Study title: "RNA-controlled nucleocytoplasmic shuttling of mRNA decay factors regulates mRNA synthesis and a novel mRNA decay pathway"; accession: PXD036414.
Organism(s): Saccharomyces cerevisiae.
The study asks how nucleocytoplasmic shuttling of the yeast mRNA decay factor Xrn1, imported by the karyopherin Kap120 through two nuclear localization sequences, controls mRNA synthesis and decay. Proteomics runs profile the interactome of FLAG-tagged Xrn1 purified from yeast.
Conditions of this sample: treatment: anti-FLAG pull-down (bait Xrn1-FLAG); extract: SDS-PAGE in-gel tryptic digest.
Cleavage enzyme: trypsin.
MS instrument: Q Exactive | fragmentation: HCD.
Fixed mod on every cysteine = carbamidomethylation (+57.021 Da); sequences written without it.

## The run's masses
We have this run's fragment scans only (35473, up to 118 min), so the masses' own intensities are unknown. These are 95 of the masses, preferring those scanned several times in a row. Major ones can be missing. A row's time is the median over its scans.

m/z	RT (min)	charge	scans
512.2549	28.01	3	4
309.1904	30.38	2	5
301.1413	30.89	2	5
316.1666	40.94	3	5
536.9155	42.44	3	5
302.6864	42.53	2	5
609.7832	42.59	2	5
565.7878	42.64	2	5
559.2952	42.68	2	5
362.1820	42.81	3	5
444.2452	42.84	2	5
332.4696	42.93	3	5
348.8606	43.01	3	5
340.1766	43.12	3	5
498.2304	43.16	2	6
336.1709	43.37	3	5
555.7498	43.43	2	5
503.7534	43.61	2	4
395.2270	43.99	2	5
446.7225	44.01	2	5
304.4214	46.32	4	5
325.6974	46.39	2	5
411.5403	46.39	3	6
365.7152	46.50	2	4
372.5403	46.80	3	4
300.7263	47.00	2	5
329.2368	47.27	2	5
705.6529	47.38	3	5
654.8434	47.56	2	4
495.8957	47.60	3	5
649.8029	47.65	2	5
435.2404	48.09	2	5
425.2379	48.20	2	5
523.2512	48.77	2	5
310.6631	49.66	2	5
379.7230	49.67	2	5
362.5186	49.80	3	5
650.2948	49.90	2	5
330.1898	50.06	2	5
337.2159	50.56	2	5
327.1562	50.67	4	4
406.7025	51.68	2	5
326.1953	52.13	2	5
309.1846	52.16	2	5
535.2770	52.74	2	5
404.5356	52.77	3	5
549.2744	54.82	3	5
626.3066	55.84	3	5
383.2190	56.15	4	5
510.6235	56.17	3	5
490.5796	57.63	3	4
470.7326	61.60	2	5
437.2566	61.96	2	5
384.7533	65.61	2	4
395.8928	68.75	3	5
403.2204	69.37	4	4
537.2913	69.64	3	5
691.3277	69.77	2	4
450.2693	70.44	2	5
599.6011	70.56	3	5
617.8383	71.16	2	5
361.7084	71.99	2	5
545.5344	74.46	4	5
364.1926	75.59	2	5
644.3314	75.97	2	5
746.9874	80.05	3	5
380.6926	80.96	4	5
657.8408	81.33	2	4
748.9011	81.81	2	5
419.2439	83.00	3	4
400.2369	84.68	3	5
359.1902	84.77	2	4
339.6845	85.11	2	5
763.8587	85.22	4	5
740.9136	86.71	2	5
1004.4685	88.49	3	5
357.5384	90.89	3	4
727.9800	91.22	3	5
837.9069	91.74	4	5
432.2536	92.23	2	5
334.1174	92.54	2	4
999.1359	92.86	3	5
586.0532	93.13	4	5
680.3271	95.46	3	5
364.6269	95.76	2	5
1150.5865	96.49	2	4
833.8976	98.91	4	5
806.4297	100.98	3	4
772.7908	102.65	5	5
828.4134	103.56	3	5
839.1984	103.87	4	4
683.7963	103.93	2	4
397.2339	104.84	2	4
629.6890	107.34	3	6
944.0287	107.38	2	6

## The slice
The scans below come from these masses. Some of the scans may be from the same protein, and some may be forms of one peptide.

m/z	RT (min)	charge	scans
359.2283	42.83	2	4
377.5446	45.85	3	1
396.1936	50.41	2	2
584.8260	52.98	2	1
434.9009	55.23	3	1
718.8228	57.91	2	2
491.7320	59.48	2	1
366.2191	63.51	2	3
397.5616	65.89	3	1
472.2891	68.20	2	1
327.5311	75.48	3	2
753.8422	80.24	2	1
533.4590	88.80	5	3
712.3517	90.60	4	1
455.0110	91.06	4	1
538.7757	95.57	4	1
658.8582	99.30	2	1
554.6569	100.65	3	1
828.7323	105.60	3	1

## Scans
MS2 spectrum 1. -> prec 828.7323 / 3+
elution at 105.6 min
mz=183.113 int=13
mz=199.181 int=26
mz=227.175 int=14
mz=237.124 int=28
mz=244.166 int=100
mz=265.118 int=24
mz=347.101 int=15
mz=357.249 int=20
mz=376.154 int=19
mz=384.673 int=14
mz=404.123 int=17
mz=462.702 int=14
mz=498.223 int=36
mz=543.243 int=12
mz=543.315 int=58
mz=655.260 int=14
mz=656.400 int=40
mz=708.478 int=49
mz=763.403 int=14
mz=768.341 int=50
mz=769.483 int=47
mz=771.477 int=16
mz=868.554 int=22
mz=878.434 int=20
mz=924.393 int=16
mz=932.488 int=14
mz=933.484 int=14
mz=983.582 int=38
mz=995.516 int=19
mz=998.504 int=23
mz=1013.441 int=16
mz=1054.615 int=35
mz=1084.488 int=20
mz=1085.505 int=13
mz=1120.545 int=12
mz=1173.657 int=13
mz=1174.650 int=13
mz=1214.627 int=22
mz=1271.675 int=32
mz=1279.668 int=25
Best hit: FAAM(+15.99)M(+15.99)ALSSAAEGCADVLIGEIPK
ID confidence: 0.99
From: Importin subunit beta-3 (PSE1, P32337)
Annotated peaks: y2 244.17, y3 357.25, y5 543.32, y6 656.40, y7 769.48, y8 868.55, y9 983.58, y10 1054.62, y12 1271.68, b6 655.26, b7 768.34, b10 1013.44, b11 1084.49, b9-H2O 924.39, internal LI-CO 199.18, internal LI 227.18, internal EGC 347.10, internal GCAD 404.12

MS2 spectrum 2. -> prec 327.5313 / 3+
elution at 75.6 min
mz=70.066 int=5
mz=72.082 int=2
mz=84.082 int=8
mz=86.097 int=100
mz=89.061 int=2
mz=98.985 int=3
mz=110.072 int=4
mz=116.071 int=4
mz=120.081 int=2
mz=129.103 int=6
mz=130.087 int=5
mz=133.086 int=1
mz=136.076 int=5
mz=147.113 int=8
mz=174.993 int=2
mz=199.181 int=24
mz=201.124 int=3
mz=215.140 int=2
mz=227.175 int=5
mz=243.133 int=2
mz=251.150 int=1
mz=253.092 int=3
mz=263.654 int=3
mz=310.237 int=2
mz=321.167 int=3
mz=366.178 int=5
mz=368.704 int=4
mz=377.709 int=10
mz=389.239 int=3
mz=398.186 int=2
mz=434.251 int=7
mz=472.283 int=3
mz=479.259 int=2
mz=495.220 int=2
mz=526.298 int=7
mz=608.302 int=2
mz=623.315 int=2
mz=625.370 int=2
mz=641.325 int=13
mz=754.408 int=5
Best hit: LLIDHLEK
ID confidence: 0.99
From: Phosphatidylinositol-3-phosphatase SAC1 (SAC1, P32368)
Annotated peaks: y1 147.11, y3 389.24, y4 526.30, y4^2 263.65, y5 641.33, y5^2 321.17, y6 754.41, y6^2 377.71, y7^2 434.25, b2 227.18, y1-H2O 129.10, y1-NH3 130.09, y5-H2O 623.32, y6-H2O^2 368.70, a2 199.18, internal LE-CO 215.14, internal LE 243.13, internal HL 251.15, internal DH 253.09, internal IDH 366.18, internal LIDH 479.26, internal DHLE 495.22, immonium K-NH3 84.08, immonium L/I 86.10, immonium H 110.07

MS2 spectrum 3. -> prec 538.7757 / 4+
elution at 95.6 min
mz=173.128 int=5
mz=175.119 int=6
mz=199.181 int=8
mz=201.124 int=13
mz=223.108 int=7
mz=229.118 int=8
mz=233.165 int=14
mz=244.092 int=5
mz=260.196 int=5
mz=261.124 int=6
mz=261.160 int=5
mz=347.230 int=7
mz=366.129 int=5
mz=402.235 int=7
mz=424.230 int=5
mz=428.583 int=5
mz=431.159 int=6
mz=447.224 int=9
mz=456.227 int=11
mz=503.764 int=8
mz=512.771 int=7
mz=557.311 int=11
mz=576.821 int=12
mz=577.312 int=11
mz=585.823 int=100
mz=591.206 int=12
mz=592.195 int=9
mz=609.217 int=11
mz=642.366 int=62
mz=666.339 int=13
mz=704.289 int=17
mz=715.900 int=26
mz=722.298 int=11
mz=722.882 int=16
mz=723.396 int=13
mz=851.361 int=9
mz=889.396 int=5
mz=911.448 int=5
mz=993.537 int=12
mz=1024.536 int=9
Best hit: QDSYDLFLGGFRPHTASIK
ID confidence: 0.90
From: Phosphatidylinositol-3-phosphatase SAC1 (SAC1, P32368)
Annotated peaks: y2 260.20, y3 347.23, y10^2 557.31, y11^2 585.82, y12^2 642.37, y12^3 428.58, y13^2 715.90, b2 244.09, b5 609.22, b6 722.30, y4-NH3^2 201.12, y11-H2O^2 576.82, y11-NH3^2 577.31, b5-H2O 591.21, b5-NH3 592.20, b6-H2O 704.29, b7-H2O 851.36, internal DL 229.12, internal LF-CO 233.17, internal LF 261.16, internal DSY 366.13

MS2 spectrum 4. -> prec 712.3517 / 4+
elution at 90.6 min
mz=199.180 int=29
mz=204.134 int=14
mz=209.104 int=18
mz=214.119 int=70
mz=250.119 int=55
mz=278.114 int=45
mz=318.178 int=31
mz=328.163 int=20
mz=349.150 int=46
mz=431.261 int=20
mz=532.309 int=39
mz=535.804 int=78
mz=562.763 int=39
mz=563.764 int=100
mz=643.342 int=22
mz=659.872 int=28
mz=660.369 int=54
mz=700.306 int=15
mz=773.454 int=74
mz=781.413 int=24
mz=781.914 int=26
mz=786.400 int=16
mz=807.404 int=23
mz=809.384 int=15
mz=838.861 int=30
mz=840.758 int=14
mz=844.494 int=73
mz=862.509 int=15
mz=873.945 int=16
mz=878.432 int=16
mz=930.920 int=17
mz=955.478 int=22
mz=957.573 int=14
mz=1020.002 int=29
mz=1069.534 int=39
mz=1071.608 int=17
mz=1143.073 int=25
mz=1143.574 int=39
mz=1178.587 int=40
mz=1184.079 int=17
Best hit: NVNYAFVEYHQSHDANIALQTLNGK
ID confidence: 0.99
From: Nuclear and cytoplasmic polyadenylated RNA-binding protein PUB1 (PUB1, P32588)
Annotated peaks: y2 204.13, y3 318.18, y4 431.26, y5 532.31, y6 660.37, y7 773.45, y8 844.49, y9 957.57, y10 1071.61, y16^2 873.95, y17^2 955.48, y18^2 1020.00, y19^2 1069.53, y20^2 1143.07, y21^2 1178.59, y23^3 878.43, b2 214.12, b3 328.16, y6-NH3 643.34, internal NY-CO 250.12, internal NY 278.11, internal NYA 349.15, y20^2 isotope 1143.57

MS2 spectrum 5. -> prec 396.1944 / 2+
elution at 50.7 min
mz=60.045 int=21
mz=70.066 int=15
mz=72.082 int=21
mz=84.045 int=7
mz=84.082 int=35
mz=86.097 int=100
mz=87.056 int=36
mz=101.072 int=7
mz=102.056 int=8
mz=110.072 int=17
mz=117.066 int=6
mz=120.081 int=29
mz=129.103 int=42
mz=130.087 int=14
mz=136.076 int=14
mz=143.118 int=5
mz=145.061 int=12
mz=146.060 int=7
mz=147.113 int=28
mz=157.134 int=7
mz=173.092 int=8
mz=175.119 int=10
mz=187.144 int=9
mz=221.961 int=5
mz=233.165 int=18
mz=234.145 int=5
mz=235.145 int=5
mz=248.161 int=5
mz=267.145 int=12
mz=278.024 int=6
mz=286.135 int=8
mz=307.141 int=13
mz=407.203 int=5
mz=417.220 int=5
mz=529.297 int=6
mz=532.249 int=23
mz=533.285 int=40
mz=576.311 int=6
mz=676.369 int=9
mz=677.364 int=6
Best hit: SGNPNFR
ID confidence: 0.90
From: Importin subunit beta-3 (PSE1, P32337)
Annotated peaks: y1 175.12, y4 533.29, y4^2 267.15, b2 145.06, a1 60.05, a2 117.07, immonium P 70.07, immonium N 87.06, immonium F 120.08

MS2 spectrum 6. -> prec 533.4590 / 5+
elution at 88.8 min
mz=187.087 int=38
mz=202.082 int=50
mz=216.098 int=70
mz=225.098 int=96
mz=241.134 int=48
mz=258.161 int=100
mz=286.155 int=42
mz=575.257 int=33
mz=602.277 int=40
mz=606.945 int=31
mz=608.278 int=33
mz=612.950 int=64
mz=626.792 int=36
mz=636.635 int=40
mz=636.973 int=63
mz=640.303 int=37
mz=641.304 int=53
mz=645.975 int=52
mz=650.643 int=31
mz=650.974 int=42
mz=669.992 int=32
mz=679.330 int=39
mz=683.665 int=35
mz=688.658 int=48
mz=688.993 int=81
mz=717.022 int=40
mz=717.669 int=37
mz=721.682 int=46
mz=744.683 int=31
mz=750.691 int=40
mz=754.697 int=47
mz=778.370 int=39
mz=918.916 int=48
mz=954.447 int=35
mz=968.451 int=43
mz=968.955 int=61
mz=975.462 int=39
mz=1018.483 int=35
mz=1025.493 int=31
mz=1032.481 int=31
Best hit: not identified

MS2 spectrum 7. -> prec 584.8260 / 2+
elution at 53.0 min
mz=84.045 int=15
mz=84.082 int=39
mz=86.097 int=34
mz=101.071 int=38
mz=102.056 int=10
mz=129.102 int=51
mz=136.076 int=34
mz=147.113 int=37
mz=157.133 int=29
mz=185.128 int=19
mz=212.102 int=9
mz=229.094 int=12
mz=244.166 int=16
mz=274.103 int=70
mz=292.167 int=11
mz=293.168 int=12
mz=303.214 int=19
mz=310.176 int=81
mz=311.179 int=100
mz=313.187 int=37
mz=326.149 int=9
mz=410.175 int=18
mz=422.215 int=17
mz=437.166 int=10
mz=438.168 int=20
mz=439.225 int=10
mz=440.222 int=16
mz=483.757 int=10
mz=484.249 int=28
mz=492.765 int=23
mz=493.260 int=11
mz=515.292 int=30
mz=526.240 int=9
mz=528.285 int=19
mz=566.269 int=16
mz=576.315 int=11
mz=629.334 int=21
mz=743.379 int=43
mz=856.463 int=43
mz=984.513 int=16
Best hit: LAQLNNPDRK
ID confidence: 0.99
From: Anthranilate synthase component 1 (TRP2, P00899)
Annotated peaks: y1 147.11, y2 303.21, y4 515.29, y5 629.33, y6 743.38, y7 856.46, y8 984.51, y8^2 492.77, y9^2 528.29, b2 185.13, b3 313.19, y1-H2O 129.10, y8-H2O^2 483.76, y8-NH3^2 484.25, a2 157.13, p-NH3^2 576.32, immonium Q-NH3 84.05, immonium K-NH3 84.08, immonium L/I 86.10, immonium Q 101.07

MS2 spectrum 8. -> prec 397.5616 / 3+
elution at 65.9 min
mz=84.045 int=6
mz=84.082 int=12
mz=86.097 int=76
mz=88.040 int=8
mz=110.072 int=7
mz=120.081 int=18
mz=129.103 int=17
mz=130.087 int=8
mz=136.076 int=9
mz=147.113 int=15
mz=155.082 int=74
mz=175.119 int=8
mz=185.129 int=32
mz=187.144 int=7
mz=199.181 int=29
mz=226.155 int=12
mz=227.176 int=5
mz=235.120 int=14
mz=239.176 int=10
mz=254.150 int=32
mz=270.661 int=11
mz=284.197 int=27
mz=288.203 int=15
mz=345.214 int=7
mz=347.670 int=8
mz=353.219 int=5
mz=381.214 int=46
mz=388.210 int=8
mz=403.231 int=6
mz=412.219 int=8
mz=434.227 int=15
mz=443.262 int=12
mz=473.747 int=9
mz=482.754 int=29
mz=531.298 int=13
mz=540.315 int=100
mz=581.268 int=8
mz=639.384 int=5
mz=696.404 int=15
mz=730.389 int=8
Best hit: IIPHFHTPTK
ID confidence: 0.99
From: Nucleolar complex protein 4 (NOC4, Q06512)
Annotated peaks: y1 147.11, y3 345.21, y6 730.39, y7^2 434.23, y8^2 482.75, b2 227.18, y1-H2O 129.10, y1-NH3 130.09, y8-H2O^2 473.75, a2 199.18, immonium K-NH3 84.08, immonium L/I 86.10, immonium H 110.07, immonium F 120.08

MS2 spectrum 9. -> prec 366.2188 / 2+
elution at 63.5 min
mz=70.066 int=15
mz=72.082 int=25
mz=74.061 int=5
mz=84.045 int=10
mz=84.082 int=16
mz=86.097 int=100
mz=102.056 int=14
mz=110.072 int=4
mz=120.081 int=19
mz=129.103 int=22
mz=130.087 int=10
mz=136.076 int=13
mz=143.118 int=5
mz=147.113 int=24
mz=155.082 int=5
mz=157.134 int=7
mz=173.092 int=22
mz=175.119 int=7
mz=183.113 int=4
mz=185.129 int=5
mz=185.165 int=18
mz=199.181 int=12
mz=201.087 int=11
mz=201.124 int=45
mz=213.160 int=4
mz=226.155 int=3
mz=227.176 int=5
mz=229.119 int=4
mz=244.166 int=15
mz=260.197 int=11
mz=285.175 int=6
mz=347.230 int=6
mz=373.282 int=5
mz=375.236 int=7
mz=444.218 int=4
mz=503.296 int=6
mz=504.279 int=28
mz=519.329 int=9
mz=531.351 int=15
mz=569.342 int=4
Best hit: EALASLK
ID confidence: 0.30
Competing matches: AEALSLK (0.30)
The fragments do not clearly separate these candidates.
From: Elongator complex protein 1 (IKI3, Q06706), if the peptide is right
Annotated peaks (top candidate): y1 147.11, y2 260.20, y3 347.23, y5 531.35, b2 201.09, y1-H2O 129.10, y1-NH3 130.09, y4-NH3^2 201.12, a1 102.06, a2 173.09, internal AL-CO 157.13, internal AL 185.13, immonium E-H2O 84.05, immonium K-NH3 84.08, immonium L/I 86.10

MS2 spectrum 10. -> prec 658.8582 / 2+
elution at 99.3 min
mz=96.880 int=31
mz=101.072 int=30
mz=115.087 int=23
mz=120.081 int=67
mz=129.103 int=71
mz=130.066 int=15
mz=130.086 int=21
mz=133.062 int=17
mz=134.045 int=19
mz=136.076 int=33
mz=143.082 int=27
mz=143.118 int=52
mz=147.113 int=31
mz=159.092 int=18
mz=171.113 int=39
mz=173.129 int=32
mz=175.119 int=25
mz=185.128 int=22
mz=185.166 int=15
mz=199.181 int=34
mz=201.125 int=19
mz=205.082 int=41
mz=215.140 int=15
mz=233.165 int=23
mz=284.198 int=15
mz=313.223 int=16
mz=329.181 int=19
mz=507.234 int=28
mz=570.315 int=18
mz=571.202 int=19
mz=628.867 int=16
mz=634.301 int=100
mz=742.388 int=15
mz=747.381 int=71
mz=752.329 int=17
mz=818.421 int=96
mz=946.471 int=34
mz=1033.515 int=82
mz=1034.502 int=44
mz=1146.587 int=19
Best hit: GLLSQAIGCIER
ID confidence: 0.90
From: Nucleoporin NUP85 (NUP85, P46673)
Annotated peaks: y1 175.12, y5 634.30, y6 747.38, y7 818.42, y8 946.47, y9 1033.52, y10 1146.59, b2 171.11, b3 284.20, a2 143.12, internal LS-CO 173.13, internal AI 185.13, internal LS 201.13, internal LSQ 329.18, immonium Q 101.07

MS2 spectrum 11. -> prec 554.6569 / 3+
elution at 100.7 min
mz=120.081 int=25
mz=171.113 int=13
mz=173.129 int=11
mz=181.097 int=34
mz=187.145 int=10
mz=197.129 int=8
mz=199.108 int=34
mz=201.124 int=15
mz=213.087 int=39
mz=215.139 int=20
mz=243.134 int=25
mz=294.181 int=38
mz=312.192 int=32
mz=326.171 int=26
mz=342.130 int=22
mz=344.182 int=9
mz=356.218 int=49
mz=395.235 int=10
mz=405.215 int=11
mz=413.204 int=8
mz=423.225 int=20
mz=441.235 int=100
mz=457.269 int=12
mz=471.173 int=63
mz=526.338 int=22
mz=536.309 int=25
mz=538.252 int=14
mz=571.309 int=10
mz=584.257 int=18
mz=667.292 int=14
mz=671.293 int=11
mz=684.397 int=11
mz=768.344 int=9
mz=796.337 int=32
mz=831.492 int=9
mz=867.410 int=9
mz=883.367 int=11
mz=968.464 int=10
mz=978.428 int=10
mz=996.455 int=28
Best hit: KAEELIFTSVNLLGK
ID confidence: 0.60
From: IML2-like protein YKR018C (YKR018C, P36114) (or a close relative), if the peptide is right
Annotated peaks: y8 831.49, b5 571.31, b6 684.40, immonium F 120.08

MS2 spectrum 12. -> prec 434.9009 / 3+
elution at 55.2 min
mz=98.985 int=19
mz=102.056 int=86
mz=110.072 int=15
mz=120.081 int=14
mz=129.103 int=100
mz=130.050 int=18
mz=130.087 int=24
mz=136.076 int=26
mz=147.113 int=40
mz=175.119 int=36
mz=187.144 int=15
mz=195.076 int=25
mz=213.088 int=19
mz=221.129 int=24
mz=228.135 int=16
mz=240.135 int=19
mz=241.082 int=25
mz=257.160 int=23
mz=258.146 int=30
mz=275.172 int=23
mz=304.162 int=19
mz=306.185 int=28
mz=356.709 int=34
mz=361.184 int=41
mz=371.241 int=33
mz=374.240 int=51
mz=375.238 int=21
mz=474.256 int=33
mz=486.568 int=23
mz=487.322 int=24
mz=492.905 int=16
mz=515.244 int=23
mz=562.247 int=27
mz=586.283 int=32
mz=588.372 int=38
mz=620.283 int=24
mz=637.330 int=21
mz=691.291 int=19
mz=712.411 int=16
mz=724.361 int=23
Best hit: KQEEAETLVQK
ID confidence: 0.99
From: Ribosome assembly protein RRB1 (RRB1, Q04225)
Annotated peaks: y1 147.11, y2 275.17, y3 374.24, y4 487.32, y5 588.37, b2 257.16, b4 515.24, b5 586.28, y1-H2O 129.10, y1-NH3 130.09, y2-NH3 258.15, b2-NH3 240.14, immonium E 102.06

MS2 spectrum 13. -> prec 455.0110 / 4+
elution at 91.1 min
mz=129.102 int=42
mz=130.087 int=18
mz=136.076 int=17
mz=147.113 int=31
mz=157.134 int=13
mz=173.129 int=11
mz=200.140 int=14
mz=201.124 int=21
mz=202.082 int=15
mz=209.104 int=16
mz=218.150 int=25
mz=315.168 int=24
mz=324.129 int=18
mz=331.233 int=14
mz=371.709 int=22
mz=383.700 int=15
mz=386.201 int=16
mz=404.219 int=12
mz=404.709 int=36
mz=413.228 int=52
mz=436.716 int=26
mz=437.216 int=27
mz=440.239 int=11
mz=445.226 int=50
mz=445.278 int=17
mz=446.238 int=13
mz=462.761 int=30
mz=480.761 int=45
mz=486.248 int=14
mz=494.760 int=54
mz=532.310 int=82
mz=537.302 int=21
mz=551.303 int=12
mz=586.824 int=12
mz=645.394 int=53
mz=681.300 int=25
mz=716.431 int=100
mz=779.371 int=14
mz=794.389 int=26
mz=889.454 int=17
Best hit: KKENELM(+15.99)VLALSNLAK
ID confidence: 0.99
From: Ribosome assembly protein RRB1 (RRB1, Q04225)
Annotated peaks: y1 147.11, y2 218.15, y3 331.23, y4 445.28, y5 532.31, y6 645.39, y7 716.43, b2^2 129.10, b5^2 315.17, b6^2 371.71, b7 889.45, b7^2 445.23, b8^2 494.76, b9^2 551.30, b10^2 586.82, y1-NH3 130.09, y2-H2O 200.14, y2-NH3 201.12, b7-NH3^2 436.72, b8-NH3^2 486.25, internal SN 202.08, internal ALSN 386.20, b7-NH3^2 isotope 437.22

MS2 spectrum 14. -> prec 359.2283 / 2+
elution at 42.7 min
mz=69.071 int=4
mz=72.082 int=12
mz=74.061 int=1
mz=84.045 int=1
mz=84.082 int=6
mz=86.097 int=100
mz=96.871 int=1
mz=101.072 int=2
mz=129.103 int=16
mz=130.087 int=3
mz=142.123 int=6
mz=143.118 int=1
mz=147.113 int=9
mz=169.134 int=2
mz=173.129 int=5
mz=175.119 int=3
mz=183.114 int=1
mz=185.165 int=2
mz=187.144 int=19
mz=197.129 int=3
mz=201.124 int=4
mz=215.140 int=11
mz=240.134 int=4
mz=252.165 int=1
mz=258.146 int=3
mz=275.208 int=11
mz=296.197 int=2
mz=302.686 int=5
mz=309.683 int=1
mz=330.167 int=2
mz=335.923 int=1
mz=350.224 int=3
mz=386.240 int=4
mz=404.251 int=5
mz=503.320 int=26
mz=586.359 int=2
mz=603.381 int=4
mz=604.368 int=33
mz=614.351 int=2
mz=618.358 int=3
Best hit: not identified

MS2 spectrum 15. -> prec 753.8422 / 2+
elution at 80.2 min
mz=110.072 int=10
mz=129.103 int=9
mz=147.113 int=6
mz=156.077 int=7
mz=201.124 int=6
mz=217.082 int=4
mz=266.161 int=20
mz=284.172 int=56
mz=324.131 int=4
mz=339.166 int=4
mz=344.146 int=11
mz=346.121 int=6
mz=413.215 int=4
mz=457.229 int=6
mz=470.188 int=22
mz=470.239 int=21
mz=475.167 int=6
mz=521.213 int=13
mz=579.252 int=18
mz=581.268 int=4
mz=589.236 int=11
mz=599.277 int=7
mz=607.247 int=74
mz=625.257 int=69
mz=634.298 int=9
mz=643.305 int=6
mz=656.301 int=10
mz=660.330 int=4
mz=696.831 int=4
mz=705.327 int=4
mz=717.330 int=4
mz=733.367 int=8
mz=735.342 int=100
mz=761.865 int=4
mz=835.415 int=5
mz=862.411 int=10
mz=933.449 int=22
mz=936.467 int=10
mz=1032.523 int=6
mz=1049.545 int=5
Best hit: TDEEVAEVIGCER
ID confidence: 0.90
From: Amidophosphoribosyltransferase (ADE4, P04046)
Annotated peaks: y4 521.21, y5 634.30, y6 733.37, y7 862.41, y8 933.45, y9 1032.52, b2 217.08, b3 346.12, b4 475.17

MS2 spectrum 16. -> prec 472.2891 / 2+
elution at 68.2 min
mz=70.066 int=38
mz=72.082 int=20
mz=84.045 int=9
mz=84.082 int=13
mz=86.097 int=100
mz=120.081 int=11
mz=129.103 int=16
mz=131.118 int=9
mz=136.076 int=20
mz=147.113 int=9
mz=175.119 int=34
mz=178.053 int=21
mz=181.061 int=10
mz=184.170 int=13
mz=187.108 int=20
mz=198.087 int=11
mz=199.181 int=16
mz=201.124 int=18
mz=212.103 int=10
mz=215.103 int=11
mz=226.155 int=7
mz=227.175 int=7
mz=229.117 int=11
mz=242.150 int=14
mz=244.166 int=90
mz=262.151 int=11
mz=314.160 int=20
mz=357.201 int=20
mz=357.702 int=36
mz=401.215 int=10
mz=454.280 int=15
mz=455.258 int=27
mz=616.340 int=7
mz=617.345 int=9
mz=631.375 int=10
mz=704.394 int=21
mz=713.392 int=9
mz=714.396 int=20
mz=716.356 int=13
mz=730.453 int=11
Best hit: KKANNLQK
ID confidence: 0.90
From: Pre-mRNA-splicing factor SPP381 (SPP381, P38282)
Annotated peaks: y1 147.11, y5 616.34, y1-H2O 129.10, immonium Q-NH3 84.05, immonium K-NH3 84.08, immonium L/I 86.10

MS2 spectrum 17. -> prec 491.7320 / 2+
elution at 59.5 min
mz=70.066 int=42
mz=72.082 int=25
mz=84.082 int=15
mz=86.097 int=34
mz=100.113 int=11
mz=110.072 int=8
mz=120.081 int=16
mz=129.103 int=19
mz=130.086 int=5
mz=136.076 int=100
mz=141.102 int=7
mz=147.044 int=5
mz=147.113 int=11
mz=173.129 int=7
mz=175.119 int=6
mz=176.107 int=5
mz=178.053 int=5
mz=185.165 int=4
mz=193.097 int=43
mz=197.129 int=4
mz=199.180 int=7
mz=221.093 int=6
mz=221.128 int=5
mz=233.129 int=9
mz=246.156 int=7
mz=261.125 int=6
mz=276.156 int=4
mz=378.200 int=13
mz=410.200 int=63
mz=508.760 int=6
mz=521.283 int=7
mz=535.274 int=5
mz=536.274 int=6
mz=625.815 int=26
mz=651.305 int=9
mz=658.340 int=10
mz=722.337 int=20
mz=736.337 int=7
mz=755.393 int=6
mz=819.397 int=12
Best hit: YPADIM(+15.99)EK
ID confidence: 0.99
From: Importin subunit beta-3 (PSE1, P32337)
Annotated peaks: y1 147.11, y2 276.16, y4 536.27, y5 651.31, y6 722.34, y7 819.40, y7^2 410.20, b2 261.13, y1-H2O 129.10, y1-NH3 130.09, y6-CH4SO 658.34, y7-CH4SO 755.39, y7-CH4SO^2 378.20, a2 233.13, immonium P 70.07, immonium K-NH3 84.08, immonium L/I 86.10, immonium Y 136.08

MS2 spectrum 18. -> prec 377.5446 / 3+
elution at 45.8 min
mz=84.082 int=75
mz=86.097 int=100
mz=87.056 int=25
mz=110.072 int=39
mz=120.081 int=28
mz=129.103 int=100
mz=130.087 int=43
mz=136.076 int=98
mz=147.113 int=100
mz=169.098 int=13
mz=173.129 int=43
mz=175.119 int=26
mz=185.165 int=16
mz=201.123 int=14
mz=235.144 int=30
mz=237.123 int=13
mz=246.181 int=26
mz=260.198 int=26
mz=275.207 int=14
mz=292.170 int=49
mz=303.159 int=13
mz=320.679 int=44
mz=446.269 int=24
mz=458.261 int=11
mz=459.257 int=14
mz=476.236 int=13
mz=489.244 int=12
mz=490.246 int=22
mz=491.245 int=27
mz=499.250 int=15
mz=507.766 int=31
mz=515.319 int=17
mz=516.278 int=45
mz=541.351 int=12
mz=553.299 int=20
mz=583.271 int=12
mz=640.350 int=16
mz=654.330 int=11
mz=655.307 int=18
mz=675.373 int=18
Best hit: VNNKDNSVLK
ID confidence: 0.99
From: Importin subunit beta-3 (PSE1, P32337)
Annotated peaks: y1 147.11, y2 260.20, y6 675.37, y8^2 459.26, y9^2 516.28, y1-H2O 129.10, y1-NH3 130.09, y9-NH3^2 507.77, immonium K-NH3 84.08, immonium L/I 86.10, immonium N 87.06

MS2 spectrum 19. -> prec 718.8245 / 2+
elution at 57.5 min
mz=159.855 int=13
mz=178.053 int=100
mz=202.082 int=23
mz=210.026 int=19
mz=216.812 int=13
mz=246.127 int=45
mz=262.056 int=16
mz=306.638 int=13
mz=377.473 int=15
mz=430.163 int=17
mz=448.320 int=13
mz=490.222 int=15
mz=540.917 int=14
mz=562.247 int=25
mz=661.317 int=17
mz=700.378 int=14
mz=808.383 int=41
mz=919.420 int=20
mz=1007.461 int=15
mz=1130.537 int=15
Best hit: NSNNAQFVNDGEK
ID confidence: 0.90
From: Zinc finger protein MSN4 (MSN4, P33749)
Annotated peaks: y5 562.25, y6 661.32, y7 808.38, b2 202.08, b4 430.16, y8-NH3 919.42

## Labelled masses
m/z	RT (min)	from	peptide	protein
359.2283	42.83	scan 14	unlabelled	-
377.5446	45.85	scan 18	VNNKDNSVLK	PSE1
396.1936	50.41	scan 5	SGNPNFR	PSE1
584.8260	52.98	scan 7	LAQLNNPDRK	TRP2
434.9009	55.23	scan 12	KQEEAETLVQK	RRB1
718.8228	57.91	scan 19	NSNNAQFVNDGEK	MSN4
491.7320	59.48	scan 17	YPADIM(+15.99)EK	PSE1
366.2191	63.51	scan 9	EALASLK (only a guess)	IKI3, if the peptide is right
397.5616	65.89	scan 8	IIPHFHTPTK	NOC4
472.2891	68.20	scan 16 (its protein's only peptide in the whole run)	KKANNLQK	SPP381 (rests on one peptide)
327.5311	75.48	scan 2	LLIDHLEK	SAC1
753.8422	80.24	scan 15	TDEEVAEVIGCER	ADE4
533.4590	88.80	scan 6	unlabelled	-
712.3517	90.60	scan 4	NVNYAFVEYHQSHDANIALQTLNGK	PUB1
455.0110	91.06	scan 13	KKENELM(+15.99)VLALSNLAK	RRB1
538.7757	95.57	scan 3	QDSYDLFLGGFRPHTASIK	SAC1
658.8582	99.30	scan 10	GLLSQAIGCIER	NUP85
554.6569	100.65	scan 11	KAEELIFTSVNLLGK (uncertain)	YKR018C (or a close relative), if the peptide is right
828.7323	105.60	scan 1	FAAM(+15.99)M(+15.99)ALSSAAEGCADVLIGEIPK	PSE1

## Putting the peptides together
- Scans 1, 5, 17 and 18: 4 peptides of Importin subunit beta-3 (PSE1, P32337). These scans cover residues 150-156, 385-408, 545-554 and 1076-1083 of its 1089 residues.
- Scans 2 and 3: 2 peptides of Phosphatidylinositol-3-phosphatase SAC1 (SAC1, P32368). These scans cover residues 351-358 and 495-513 of its 623 residues.
- Scans 12 and 13: 2 peptides of Ribosome assembly protein RRB1 (RRB1, Q04225). These scans cover residues 73-83 and 162-177 of its 511 residues.